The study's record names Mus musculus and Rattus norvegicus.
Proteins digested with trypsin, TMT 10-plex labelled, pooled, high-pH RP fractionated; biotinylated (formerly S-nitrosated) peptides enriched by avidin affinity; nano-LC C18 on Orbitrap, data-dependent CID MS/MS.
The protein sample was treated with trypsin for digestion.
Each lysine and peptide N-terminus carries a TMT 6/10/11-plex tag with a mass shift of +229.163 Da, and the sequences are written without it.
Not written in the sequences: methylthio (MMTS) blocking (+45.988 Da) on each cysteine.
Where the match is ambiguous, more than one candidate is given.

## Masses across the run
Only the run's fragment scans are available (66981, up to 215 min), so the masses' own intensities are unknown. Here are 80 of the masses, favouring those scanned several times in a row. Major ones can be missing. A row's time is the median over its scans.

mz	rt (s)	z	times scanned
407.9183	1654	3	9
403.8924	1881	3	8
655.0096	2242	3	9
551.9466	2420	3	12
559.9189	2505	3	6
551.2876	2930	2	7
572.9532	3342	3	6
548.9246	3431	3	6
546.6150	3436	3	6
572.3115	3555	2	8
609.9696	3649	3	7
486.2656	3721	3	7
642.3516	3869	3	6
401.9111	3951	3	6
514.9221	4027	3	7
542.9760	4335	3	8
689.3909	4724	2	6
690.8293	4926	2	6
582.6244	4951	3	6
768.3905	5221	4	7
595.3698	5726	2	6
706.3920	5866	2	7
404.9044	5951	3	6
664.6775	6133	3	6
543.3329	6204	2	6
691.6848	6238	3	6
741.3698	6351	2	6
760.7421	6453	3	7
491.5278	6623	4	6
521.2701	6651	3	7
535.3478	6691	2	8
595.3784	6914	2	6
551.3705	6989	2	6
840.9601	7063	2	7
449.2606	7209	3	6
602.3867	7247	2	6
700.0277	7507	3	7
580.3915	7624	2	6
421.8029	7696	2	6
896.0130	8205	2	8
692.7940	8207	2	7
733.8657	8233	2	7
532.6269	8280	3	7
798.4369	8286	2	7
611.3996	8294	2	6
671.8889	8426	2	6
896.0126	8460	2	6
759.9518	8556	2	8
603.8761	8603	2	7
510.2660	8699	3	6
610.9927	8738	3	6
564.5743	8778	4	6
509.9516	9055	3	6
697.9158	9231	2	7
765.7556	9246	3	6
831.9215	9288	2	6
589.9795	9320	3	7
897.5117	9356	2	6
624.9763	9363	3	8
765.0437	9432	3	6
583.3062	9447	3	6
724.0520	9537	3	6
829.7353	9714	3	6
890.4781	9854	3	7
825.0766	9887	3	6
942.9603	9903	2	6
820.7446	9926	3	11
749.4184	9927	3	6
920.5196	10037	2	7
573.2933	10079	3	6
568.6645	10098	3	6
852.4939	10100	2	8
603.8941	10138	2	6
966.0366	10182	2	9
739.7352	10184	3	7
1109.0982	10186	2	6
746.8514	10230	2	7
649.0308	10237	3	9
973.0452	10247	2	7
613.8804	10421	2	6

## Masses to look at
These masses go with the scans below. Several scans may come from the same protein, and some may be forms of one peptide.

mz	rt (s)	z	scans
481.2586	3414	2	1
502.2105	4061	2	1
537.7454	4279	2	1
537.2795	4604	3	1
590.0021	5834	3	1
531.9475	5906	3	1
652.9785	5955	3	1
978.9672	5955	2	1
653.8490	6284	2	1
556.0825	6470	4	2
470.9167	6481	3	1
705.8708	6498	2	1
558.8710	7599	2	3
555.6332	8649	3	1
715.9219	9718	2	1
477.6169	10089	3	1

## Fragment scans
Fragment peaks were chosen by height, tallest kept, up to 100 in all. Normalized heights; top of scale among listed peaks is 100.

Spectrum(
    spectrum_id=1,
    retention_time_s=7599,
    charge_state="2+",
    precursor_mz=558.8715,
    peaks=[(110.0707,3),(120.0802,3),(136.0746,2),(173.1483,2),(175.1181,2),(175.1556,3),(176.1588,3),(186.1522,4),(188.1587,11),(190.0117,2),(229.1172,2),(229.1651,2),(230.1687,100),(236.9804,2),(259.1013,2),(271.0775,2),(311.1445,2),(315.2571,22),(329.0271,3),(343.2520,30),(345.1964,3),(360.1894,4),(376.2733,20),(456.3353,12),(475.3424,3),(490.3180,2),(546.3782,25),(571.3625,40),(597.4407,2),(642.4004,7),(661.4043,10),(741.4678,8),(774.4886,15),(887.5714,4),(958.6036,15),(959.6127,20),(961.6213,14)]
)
Peptide candidates: none found

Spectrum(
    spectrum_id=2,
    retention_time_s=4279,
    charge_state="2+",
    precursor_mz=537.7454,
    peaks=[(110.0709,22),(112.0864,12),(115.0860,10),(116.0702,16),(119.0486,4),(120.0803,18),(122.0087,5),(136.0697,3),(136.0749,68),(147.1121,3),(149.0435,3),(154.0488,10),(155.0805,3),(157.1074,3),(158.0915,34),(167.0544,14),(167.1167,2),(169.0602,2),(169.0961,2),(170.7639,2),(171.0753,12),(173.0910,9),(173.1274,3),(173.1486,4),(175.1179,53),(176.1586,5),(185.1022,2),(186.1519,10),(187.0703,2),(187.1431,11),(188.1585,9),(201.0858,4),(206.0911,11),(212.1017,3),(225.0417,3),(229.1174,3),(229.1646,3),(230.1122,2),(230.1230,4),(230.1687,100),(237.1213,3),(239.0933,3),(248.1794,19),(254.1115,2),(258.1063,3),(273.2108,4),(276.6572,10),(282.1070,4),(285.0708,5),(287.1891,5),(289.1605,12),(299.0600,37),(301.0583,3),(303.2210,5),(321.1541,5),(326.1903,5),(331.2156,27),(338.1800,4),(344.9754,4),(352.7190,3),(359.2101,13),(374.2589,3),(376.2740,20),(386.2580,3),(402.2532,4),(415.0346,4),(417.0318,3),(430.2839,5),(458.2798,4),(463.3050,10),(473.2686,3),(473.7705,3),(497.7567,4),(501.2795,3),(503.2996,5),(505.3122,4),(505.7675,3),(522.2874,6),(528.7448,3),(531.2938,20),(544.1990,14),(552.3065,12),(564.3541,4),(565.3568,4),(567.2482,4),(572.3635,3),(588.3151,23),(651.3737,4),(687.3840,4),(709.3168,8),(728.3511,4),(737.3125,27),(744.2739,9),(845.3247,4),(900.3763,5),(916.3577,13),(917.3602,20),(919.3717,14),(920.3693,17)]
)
Peptide candidates: {"TAEGCYR": "99%"}
Fragment assignments: 175.1179: y1+, 338.1800: y2+, 544.1990: y4+, 744.2739: y6+, 331.2156: b1+, 402.2532: b2+, 531.2938: b3+, 588.3151: b4+, 737.3125: b5+, 900.3763: b6+, 157.1074: y1-H2O+, 158.0915: y1-NH3+, 321.1541: y2-NH3+, 303.2210: a1+, 374.2589: a2+, 503.2996: a3+, 709.3168: a5+, 528.7448: precursor-H2O++, 258.1063: internal-AEG, 112.0864: R-NH3 immonium, 136.0749: Y immonium, 230.1687: whole tag

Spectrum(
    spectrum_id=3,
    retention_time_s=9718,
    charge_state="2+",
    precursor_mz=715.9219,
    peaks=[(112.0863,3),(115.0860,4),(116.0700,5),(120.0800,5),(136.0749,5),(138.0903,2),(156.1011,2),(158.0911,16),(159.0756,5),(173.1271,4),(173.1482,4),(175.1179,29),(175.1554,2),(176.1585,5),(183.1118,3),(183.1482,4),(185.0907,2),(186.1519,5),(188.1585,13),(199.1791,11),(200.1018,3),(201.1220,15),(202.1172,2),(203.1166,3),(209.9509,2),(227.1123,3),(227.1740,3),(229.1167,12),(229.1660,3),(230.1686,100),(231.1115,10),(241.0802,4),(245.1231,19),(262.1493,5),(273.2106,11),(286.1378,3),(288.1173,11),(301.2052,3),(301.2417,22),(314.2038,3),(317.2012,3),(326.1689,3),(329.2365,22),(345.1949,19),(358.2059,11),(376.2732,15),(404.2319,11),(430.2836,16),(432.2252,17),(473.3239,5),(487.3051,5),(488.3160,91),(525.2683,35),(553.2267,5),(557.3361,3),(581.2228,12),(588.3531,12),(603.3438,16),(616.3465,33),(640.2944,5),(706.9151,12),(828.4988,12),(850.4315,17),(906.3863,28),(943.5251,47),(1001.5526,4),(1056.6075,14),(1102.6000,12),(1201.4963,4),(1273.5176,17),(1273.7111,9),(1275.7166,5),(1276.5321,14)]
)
Peptide candidates: {"VTGEVLDILSR": "99%"}
Fragment assignments: 175.1179: y1+, 262.1493: y2+, 488.3160: y4+, 603.3438: y5+, 1001.5526: y9+, 1102.6000: y10+, 329.2365: b1+, 430.2836: b2+, 487.3051: b3+, 616.3465: b4+, 828.4988: b6+, 943.5251: b7+, 1056.6075: b8+, 158.0911: y1-NH3+, 245.1231: y2-NH3+, 358.2059: y3-NH3+, 301.2417: a1+, 588.3531: a4+, 706.9151: precursor-H2O++, 159.0756: internal-TG, 173.1271: internal-LS-CO, 183.1118: internal-LS-H2O, 199.1791: internal-IL-CO, 201.1220: internal-LS, 227.1740: internal-IL, 229.1167: internal-EV, 286.1378: internal-GEV, 288.1173: internal-TGE, 314.2038: internal-ILS, 112.0863: R-NH3 immonium, 230.1686: whole tag

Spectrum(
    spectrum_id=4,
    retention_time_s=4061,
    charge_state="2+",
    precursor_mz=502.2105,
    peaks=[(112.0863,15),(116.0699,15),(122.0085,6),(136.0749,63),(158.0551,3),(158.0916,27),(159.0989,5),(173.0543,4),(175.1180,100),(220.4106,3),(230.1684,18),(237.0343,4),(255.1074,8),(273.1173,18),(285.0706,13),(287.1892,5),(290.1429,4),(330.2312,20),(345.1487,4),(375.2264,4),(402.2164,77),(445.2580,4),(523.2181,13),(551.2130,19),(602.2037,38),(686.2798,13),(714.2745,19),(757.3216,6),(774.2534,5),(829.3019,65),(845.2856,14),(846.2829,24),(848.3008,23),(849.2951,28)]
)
Peptide candidates: not identified

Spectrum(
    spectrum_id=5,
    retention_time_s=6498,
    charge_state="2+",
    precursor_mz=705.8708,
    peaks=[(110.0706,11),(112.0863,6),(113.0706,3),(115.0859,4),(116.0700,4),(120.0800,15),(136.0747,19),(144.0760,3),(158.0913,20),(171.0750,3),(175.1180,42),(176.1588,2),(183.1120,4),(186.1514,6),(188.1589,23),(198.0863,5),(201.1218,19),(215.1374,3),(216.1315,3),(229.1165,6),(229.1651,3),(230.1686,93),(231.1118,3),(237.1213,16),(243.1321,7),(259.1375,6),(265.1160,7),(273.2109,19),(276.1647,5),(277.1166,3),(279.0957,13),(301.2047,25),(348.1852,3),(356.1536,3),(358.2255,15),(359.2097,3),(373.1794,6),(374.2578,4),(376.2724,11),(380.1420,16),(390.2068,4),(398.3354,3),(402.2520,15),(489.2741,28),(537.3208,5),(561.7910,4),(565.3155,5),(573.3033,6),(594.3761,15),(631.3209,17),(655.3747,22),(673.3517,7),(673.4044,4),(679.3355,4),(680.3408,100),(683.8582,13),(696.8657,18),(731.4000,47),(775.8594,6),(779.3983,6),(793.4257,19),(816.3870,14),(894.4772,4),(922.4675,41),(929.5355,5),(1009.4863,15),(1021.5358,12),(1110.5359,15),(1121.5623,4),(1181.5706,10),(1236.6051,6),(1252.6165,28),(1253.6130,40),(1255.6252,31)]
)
Peptide candidates: {"ATYDIEVNTR": "99%"}
Fragment assignments: 175.1180: y1+, 276.1647: y2+, 390.2068: y3+, 489.2741: y4+, 731.4000: y6+, 1009.4863: y8+, 1110.5359: y9+, 301.2047: b1+, 402.2520: b2+, 565.3155: b3+, 680.3408: b4+, 793.4257: b5+, 922.4675: b6+, 1021.5358: b7+, 158.0913: y1-NH3+, 259.1375: y2-NH3+, 373.1794: y3-NH3+, 273.2109: a1+, 374.2578: a2+, 537.3208: a3+, 894.4772: a6+, 696.8657: precursor-H2O++, 201.1218: internal-DI-CO, 215.1374: internal-IE-CO, 229.1165: internal-DI, 237.1213: internal-TY-CO, 243.1321: internal-IE, 265.1160: internal-TY, 279.0957: internal-YD, 380.1420: internal-TYD, 112.0863: R-NH3 immonium, 136.0747: Y immonium, 230.1686: whole tag

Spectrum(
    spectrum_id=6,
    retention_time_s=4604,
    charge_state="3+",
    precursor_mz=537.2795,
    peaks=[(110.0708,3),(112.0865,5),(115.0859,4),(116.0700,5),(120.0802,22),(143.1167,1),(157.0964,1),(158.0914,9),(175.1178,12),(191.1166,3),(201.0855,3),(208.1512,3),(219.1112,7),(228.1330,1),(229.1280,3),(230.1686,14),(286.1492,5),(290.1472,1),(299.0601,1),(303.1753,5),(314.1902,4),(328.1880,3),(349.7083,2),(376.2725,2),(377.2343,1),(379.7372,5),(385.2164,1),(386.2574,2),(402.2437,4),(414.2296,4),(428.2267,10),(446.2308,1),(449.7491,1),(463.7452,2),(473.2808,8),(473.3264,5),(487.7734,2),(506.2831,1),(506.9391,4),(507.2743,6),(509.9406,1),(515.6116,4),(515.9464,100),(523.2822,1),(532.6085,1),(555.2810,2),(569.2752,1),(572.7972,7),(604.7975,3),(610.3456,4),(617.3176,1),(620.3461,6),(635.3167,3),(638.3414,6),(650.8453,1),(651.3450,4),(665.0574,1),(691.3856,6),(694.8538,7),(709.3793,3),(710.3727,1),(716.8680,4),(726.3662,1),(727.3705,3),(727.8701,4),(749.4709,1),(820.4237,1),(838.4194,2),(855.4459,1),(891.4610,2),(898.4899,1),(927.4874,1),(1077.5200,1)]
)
Peptide candidates: {"M[+15.9949]RGEAEAFAVGAR": "99%"}
Fragment assignments: 175.1178: y1+, 303.1753: y3+, 402.2437: y4+, 473.2808: y5+, 620.3461: y6+, 691.3856: y7+, 820.4237: y8+, 891.4610: y9+, 446.2308: y9++, 1077.5200: y11+, 617.3176: y12++, 569.2752: b8++, 604.7975: b9++, 158.0914: y1-NH3+, 229.1280: y2-NH3+, 286.1492: y3-NH3+, 385.2164: y4-NH3+, 855.4459: b6-CH4SO+, 515.9464: precursor-CH4SO+++, 228.1330: internal-AVG, 290.1472: internal-AFA, 112.0865: R-NH3 immonium, 120.0802: F immonium, 230.1686: whole tag

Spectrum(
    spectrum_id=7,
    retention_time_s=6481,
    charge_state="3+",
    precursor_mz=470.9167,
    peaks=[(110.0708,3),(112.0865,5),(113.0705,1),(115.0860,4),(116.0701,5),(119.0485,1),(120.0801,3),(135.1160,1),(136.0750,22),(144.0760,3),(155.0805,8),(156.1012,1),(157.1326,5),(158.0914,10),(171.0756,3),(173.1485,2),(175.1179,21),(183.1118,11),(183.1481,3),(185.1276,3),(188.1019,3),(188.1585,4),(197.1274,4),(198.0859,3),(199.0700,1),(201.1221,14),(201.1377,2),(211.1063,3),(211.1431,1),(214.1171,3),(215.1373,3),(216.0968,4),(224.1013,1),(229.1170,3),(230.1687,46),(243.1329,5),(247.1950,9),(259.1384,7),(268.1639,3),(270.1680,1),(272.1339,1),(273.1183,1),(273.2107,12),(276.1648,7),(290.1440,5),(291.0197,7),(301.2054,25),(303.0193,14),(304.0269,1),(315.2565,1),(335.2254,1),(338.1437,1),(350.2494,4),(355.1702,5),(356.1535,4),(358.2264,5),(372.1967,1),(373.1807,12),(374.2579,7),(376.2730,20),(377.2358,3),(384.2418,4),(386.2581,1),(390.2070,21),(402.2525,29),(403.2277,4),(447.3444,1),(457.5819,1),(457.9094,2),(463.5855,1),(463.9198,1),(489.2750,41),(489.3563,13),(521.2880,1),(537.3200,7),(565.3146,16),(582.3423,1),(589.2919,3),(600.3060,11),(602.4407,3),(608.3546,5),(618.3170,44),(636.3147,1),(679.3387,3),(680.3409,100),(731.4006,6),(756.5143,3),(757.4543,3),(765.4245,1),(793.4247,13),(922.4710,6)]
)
Same neutral mass as scan 5, at another charge and at about the same time. The peaks in common include that scan's b4+, b5+, b6+, y1+, y2+, y3+, y4+ and y6+.
Peptide candidates: {"ATYDIEVNTR": "99%"}
Fragment assignments: 175.1179: y1+, 276.1648: y2+, 390.2070: y3+, 489.2750: y4+, 618.3170: y5+, 731.4006: y6+, 301.2054: b1+, 402.2525: b2+, 565.3146: b3+, 680.3409: b4+, 793.4247: b5+, 922.4710: b6+, 158.0914: y1-NH3+, 259.1384: y2-NH3+, 372.1967: y3-H2O+, 373.1807: y3-NH3+, 600.3060: y5-H2O+, 384.2418: b2-H2O+, 273.2107: a1+, 374.2579: a2+, 537.3200: a3+, 765.4245: a5+, 188.1019: internal-NT-CO, 198.0859: internal-NT-H2O, 201.1221: internal-DI-CO, 214.1171: internal-VN, 215.1373: internal-IE-CO, 216.0968: internal-NT, 229.1170: internal-DI, 243.1329: internal-IE, 112.0865: R-NH3 immonium, 136.0750: Y immonium, 230.1687: whole tag

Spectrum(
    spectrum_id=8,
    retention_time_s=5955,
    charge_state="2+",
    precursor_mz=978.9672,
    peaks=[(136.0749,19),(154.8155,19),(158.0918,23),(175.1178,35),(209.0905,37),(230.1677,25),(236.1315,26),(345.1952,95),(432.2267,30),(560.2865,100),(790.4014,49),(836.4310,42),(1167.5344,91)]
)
Peptide candidates: {"DSQIYSEDTGGTEAVR": "90%"}
Fragment assignments: 175.1178: y1+, 790.4014: y8+, 345.1952: b1+, 432.2267: b2+, 560.2865: b3+, 836.4310: b5+, 1167.5344: b8+, 158.0918: y1-NH3+, 136.0749: Y immonium, 230.1677: whole tag

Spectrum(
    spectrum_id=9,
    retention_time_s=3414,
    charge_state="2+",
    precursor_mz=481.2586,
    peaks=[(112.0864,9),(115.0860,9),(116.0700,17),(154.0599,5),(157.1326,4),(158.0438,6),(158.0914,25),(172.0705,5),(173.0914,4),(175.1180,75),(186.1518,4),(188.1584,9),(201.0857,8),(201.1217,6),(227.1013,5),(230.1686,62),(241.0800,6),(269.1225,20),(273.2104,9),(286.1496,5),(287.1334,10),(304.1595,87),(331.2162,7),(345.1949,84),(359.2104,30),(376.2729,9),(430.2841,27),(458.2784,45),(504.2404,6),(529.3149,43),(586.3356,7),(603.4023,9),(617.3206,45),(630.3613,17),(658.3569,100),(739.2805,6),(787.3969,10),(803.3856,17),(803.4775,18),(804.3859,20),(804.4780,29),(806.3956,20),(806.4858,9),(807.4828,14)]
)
Peptide candidates: unknown

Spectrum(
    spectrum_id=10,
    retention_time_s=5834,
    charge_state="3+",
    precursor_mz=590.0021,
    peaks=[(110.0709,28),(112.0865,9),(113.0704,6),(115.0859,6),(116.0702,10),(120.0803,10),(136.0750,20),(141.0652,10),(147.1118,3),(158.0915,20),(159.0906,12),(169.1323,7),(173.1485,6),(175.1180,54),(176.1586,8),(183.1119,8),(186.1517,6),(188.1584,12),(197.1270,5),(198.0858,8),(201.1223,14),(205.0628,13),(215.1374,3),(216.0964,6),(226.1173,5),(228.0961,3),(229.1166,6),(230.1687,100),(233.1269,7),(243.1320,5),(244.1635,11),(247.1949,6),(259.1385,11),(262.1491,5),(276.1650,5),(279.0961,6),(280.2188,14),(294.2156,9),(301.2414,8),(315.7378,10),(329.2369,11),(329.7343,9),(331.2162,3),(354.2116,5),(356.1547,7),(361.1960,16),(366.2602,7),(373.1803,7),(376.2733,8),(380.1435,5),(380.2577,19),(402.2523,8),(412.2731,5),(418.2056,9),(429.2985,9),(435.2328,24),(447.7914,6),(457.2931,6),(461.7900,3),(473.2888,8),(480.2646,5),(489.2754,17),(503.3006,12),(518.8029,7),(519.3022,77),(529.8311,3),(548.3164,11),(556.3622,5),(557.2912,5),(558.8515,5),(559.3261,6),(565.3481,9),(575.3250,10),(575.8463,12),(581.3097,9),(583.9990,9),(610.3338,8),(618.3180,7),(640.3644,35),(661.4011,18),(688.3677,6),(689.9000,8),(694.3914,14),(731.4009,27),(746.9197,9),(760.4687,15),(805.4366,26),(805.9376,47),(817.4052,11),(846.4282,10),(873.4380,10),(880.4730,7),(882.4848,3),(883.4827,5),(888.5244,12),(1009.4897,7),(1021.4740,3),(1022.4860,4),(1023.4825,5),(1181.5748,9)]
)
Relative to scan 7, this peptide measures about 357.26 Da heavier. Recurring here: that scan's y1+, y2+, y4+, y5+ and y6+.
Peptide candidates: {"KATYDIEVNTR": "99%"}
Fragment assignments: 175.1180: y1+, 276.1650: y2+, 489.2754: y4+, 618.3180: y5+, 731.4009: y6+, 846.4282: y7+, 1009.4897: y8+, 1181.5748: y10+, 294.2156: b1++, 329.7343: b2++, 380.2577: b3++, 461.7900: b4++, 519.3022: b5++, 575.8463: b6++, 640.3644: b7++, 689.9000: b8++, 746.9197: b9++, 158.0915: y1-NH3+, 259.1385: y2-NH3+, 373.1803: y3-NH3+, 583.9990: precursor-H2O+++, 380.1435: internal-TYD, 112.0865: R-NH3 immonium, 136.0750: Y immonium, 230.1687: whole tag

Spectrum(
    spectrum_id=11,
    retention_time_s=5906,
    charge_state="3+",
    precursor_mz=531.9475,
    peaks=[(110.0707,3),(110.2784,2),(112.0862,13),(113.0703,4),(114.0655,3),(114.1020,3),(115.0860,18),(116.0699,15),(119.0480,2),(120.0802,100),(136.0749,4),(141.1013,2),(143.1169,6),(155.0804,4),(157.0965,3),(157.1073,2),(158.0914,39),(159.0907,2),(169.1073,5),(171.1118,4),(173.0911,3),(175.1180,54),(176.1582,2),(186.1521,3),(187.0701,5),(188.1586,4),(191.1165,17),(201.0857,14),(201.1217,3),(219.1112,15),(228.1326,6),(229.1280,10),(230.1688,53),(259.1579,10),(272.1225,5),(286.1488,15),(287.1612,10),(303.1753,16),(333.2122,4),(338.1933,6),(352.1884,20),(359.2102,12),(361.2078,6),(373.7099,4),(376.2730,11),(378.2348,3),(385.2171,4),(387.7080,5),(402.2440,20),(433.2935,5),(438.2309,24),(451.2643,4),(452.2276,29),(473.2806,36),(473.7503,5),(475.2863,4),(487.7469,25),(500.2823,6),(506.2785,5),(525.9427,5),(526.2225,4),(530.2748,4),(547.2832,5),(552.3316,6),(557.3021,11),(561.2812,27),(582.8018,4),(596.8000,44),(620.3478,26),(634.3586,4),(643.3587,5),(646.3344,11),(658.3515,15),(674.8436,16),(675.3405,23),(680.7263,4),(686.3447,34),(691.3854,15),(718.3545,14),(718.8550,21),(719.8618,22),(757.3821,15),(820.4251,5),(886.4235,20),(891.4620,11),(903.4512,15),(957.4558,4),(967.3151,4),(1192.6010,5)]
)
Relative to scan 6, the neutral mass is about 16.00 Da lighter. Recurring here: that scan's y1+, y3+, y4+, y5+, y6+, y7+, y8+ and y9+. Shifted by that mass, divided by the ion's charge: that scan's b8++ to 561.2812, b9++ to 596.8000.
Peptide candidates: {"MRGEAEAFAVGAR": "99%"}
Fragment assignments: 175.1180: y1+, 303.1753: y3+, 402.2440: y4+, 473.2806: y5+, 620.3478: y6+, 691.3854: y7+, 820.4251: y8+, 891.4620: y9+, 361.2078: b1+, 259.1579: b2++, 352.1884: b4++, 387.7080: b5++, 903.4512: b6+, 452.2276: b6++, 487.7469: b7++, 561.2812: b8++, 1192.6010: b9+, 596.8000: b9++, 646.3344: b10++, 674.8436: b11++, 157.1073: y1-H2O+, 158.0914: y1-NH3+, 229.1280: y2-NH3+, 286.1488: y3-NH3+, 385.2171: y4-NH3+, 500.2823: b2-NH3+, 557.3021: b3-NH3+, 686.3447: b4-NH3+, 757.3821: b5-NH3+, 886.4235: b6-NH3+, 957.4558: b7-NH3+, 333.2122: a1+, 525.9427: precursor-H2O+++, 143.1169: internal-AV-CO, 157.0965: internal-VG, 171.1118: internal-AV, 173.0911: internal-EA-CO, 187.0701: internal-GE, 191.1165: internal-AF-CO, 201.0857: internal-EA, 219.1112: internal-AF, 228.1326: internal-AVG, 272.1225: internal-AEA, 112.0862: R-NH3 immonium, 120.0802: F immonium, 230.1688: whole tag, 675.3405: b11++ isotope

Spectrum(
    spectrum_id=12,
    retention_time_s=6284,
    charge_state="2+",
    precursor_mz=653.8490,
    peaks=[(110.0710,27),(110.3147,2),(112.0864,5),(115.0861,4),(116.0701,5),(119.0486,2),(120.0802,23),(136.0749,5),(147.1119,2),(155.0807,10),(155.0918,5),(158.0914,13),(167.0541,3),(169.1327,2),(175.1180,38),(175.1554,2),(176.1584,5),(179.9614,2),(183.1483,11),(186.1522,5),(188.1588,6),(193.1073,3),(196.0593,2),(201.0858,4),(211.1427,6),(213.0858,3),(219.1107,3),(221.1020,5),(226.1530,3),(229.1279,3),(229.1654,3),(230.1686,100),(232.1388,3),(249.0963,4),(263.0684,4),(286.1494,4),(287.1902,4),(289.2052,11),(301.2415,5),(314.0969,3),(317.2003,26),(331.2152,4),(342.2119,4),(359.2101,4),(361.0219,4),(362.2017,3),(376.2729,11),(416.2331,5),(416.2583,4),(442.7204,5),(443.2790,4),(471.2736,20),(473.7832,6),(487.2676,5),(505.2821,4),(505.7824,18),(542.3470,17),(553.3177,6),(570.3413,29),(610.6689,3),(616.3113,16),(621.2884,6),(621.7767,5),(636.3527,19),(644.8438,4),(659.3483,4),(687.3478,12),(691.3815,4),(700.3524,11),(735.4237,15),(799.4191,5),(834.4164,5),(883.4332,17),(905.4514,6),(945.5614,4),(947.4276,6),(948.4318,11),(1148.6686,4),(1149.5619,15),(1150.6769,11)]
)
Compared with scan 11, the neutral mass is about 287.14 Da lighter. Shared peaks include scan 11's y1+ and y7+. Shifted by that mass: that scan's b6+ to 616.3113 (b4+ here), b9+ to 905.4514 (b7+ here).
Peptide candidates: {"GEAEAFAVGAR": "99%"}
Fragment assignments: 175.1180: y1+, 691.3815: y7+, 287.1902: b1+, 416.2331: b2+, 487.2676: b3+, 616.3113: b4+, 687.3478: b5+, 834.4164: b6+, 905.4514: b7+, 158.0914: y1-NH3+, 229.1279: y2-NH3+, 286.1494: y3-NH3+, 659.3483: a5+, 644.8438: precursor-H2O++, 112.0864: R-NH3 immonium, 120.0802: F immonium, 230.1686: whole tag
Probably mixed in: SPGVM[+15.9949]DNPLVM[+15.9949]HQLR [z=3] - 416.2583: y3+, 471.2736: b3+, 553.3177: y4+, 570.3413: b4+, 700.3524: y5+, 799.4191: y6+

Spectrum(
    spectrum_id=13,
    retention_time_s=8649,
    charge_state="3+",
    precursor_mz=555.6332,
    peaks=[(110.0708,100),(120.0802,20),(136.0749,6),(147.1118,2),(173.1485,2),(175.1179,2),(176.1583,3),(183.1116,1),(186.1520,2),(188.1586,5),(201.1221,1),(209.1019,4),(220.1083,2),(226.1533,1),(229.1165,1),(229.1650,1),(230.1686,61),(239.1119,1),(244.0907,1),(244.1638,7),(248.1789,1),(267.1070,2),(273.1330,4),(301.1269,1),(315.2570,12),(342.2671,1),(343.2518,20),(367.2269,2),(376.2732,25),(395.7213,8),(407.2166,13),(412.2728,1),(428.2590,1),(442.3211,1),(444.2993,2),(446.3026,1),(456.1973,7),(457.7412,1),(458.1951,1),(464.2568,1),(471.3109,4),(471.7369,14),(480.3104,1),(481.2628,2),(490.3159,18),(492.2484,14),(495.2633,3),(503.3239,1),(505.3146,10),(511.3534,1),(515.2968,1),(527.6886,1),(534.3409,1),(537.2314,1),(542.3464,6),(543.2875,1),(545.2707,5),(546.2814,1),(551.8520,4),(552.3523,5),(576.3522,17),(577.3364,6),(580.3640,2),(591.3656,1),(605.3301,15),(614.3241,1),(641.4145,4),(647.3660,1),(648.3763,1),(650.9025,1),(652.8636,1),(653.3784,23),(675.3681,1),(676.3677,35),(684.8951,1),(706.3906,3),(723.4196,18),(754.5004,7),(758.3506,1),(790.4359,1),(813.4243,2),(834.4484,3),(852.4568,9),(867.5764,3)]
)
Peptide candidates: {"ICLAHEFAEK": "99%"}
Fragment assignments: 376.2732: y1+, 505.3146: y2+, 576.3522: y3+, 723.4196: y4+, 852.4568: y5+, 495.2633: y6++, 343.2518: b1+, 492.2484: b2+, 605.3301: b3+, 676.3677: b4+, 813.4243: b5+, 407.2166: b5++, 471.7369: b6++, 545.2707: b7++, 706.3906: y4-NH3+, 834.4484: y5-H2O+, 315.2570: a1+, 464.2568: a2+, 577.3364: a3+, 648.3763: a4+, 209.1019: internal-AH, 239.1119: internal-HE-CO, 267.1070: internal-HE, 110.0708: H immonium, 120.0802: F immonium, 230.1686: whole tag

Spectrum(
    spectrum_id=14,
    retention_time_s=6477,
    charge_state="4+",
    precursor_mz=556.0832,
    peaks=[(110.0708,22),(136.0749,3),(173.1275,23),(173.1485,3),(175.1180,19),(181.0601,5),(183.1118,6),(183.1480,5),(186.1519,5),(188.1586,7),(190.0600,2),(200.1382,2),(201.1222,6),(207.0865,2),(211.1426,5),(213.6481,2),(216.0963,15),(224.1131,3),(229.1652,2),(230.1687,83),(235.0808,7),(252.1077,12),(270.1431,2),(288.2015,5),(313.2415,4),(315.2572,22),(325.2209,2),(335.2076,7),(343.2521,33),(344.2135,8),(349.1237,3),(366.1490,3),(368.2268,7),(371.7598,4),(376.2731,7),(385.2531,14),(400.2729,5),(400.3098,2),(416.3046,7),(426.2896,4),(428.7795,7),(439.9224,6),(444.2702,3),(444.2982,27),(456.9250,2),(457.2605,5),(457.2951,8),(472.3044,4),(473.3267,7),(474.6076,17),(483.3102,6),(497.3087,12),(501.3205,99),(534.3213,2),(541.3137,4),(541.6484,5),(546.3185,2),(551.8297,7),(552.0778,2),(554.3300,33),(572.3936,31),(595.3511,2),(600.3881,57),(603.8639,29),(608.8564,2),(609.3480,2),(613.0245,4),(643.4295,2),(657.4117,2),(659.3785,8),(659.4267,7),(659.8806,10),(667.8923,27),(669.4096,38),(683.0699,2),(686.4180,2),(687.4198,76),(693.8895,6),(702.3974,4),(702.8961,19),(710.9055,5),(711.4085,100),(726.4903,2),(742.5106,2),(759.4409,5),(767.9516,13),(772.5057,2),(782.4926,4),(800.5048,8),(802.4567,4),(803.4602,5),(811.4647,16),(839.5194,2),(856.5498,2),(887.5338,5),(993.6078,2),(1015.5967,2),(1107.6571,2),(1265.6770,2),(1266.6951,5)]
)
Peptide candidates: {"LTGVSISQVNHNKPLR": "99%"}
Fragment assignments: 175.1180: y1+, 288.2015: y2+, 385.2531: y3+, 742.5106: y4+, 371.7598: y4++, 856.5498: y5+, 428.7795: y5++, 993.6078: y6+, 497.3087: y6++, 1107.6571: y7+, 554.3300: y7++, 603.8639: y8++, 667.8923: y9++, 711.4085: y10++, 474.6076: y10+++, 767.9516: y11++, 811.4647: y12++, 541.3137: y12+++, 343.2521: b1+, 444.2982: b2+, 501.3205: b3+, 600.3881: b4+, 687.4198: b5+, 800.5048: b6+, 887.5338: b7+, 1015.5967: b8+, 613.0245: b13+++, 683.0699: b15+++, 368.2268: y3-NH3+, 839.5194: y5-NH3+, 595.3511: y8-NH3++, 659.3785: y9-NH3++, 702.3974: y10-H2O++, 702.8961: y10-NH3++, 759.4409: y11-NH3++, 802.4567: y12-H2O++, 426.2896: b2-H2O+, 483.3102: b3-H2O+, 669.4096: b5-H2O+, 782.4926: b6-H2O+, 315.2572: a1+, 416.3046: a2+, 473.3267: a3+, 572.3936: a4+, 659.4267: a5+, 772.5057: a6+, 551.8297: precursor-NH3++++, 173.1275: internal-SI-CO, 183.1118: internal-SI-H2O, 183.1480: internal-PL-CO, 201.1222: internal-SI, 211.1426: internal-PL, 216.0963: internal-SQ, 224.1131: internal-NH-CO, 252.1077: internal-NH, 366.1490: internal-NHN, 472.3044: internal-NK, 110.0708: H immonium, 230.1687: whole tag, 541.6484: y12+++ isotope, 552.0778: precursor-NH3++++ isotope, 659.8806: y9-NH3++ isotope

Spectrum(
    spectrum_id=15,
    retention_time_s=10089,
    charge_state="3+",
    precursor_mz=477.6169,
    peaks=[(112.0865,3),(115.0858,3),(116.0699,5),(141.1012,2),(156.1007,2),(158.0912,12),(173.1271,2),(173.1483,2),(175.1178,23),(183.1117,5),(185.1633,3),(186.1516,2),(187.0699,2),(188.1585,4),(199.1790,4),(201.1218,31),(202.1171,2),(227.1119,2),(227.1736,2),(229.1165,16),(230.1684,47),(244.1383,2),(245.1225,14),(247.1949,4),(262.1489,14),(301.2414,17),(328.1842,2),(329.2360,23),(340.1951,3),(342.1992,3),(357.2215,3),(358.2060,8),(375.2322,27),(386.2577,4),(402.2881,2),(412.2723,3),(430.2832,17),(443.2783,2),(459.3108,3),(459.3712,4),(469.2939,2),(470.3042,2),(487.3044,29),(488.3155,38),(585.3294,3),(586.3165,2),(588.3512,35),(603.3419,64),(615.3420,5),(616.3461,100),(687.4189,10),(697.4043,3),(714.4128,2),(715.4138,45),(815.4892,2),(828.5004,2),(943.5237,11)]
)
Same neutral mass as scan 3, at another charge, but 6 min later. Shared peaks include scan 3's b3+, b4+, b6+, b7+, y1+, y2+, y4+ and y5+.
Peptide candidates: {"VTGEVLDILSR": "99%"}
Fragment assignments: 175.1178: y1+, 262.1489: y2+, 375.2322: y3+, 488.3155: y4+, 603.3419: y5+, 815.4892: y7+, 329.2360: b1+, 430.2832: b2+, 487.3044: b3+, 616.3461: b4+, 715.4138: b5+, 828.5004: b6+, 943.5237: b7+, 158.0912: y1-NH3+, 244.1383: y2-H2O+, 245.1225: y2-NH3+, 357.2215: y3-H2O+, 358.2060: y3-NH3+, 470.3042: y4-H2O+, 585.3294: y5-H2O+, 586.3165: y5-NH3+, 412.2723: b2-H2O+, 469.2939: b3-H2O+, 697.4043: b5-H2O+, 301.2414: a1+, 402.2881: a2+, 459.3108: a3+, 588.3512: a4+, 687.4189: a5+, 173.1271: internal-LS-CO, 183.1117: internal-LS-H2O, 187.0699: internal-GE, 199.1790: internal-IL-CO, 201.1218: internal-LS, 227.1736: internal-IL, 229.1165: internal-EV, 328.1842: internal-VLD, 342.1992: internal-EVL, 112.0865: R-NH3 immonium, 230.1684: whole tag

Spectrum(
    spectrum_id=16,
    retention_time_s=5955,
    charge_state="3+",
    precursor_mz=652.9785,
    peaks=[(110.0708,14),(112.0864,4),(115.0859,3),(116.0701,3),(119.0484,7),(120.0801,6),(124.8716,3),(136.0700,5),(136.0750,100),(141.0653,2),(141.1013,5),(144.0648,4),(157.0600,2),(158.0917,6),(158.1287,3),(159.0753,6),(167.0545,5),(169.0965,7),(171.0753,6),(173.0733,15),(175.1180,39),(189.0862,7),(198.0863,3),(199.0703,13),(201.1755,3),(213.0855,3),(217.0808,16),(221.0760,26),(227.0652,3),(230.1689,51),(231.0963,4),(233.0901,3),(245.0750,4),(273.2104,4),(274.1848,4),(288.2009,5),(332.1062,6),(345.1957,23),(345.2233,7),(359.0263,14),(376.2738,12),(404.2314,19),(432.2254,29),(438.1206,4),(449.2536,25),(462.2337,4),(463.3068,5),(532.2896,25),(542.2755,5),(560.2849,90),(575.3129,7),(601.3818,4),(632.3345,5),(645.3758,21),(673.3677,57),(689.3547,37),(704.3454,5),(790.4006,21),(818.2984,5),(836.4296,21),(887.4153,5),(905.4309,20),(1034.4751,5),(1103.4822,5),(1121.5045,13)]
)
The same neutral mass as scan 8, at another charge and at about the same time. The peaks in common include that scan's b1+, b2+, b3+, b5+, y1+ and y8+.
Peptide candidates: {"DSQIYSEDTGGTEAVR": "99%"}
Fragment assignments: 175.1180: y1+, 274.1848: y2+, 345.2233: y3+, 575.3129: y5+, 632.3345: y6+, 689.3547: y7+, 790.4006: y8+, 905.4309: y9+, 1034.4751: y10+, 1121.5045: y11+, 345.1957: b1+, 432.2254: b2+, 560.2849: b3+, 673.3677: b4+, 836.4296: b5+, 158.0917: y1-NH3+, 887.4153: y9-H2O+, 1103.4822: y11-H2O+, 542.2755: b3-H2O+, 404.2314: a2+, 532.2896: a3+, 645.3758: a4+, 141.0653: internal-TG-H2O, 159.0753: internal-TG, 189.0862: internal-SE-CO, 199.0703: internal-SE-H2O, 213.0855: internal-TE-H2O, 217.0808: internal-SE, 227.0652: internal-ED-H2O, 231.0963: internal-TE, 245.0750: internal-ED, 332.1062: internal-SED, 112.0864: R-NH3 immonium, 136.0750: Y immonium, 230.1689: whole tag

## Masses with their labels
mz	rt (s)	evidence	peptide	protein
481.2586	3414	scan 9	no label	-
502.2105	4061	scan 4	no label	-
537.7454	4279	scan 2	TAEGCYR	Gba2
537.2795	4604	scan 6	M[+15.9949]RGEAEAFAVGAR	Flot1
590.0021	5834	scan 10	KATYDIEVNTR	Flot1
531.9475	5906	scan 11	MRGEAEAFAVGAR	Flot1
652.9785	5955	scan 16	DSQIYSEDTGGTEAVR	Gba2
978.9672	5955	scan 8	DSQIYSEDTGGTEAVR	Gba2
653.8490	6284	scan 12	GEAEAFAVGAR	Flot1
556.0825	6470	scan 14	LTGVSISQVNHNKPLR	Flot1
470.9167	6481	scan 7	ATYDIEVNTR	Flot1
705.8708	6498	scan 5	ATYDIEVNTR	Flot1
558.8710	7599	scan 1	no label	-
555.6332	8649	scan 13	ICLAHEFAEK	Gba2
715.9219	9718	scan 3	VTGEVLDILSR	Flot1
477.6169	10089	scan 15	VTGEVLDILSR	Flot1

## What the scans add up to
- Scans 2, 8, 13 and 16: 3 peptides of Non-lysosomal glucosylceramidase (Gba2, Q5M868, Rattus norvegicus). These scans cover residues 17-32, 79-88 and 835-841 of its 912 residues.
- Scans 3, 5, 6, 7, 10, 11, 12, 14 and 15: 6 peptides of Flotillin-1 (Flot1, Q9Z1E1, Rattus norvegicus). These scans cover residues 220-230, 318-330, 393-403 and 411-426 of its 428 residues.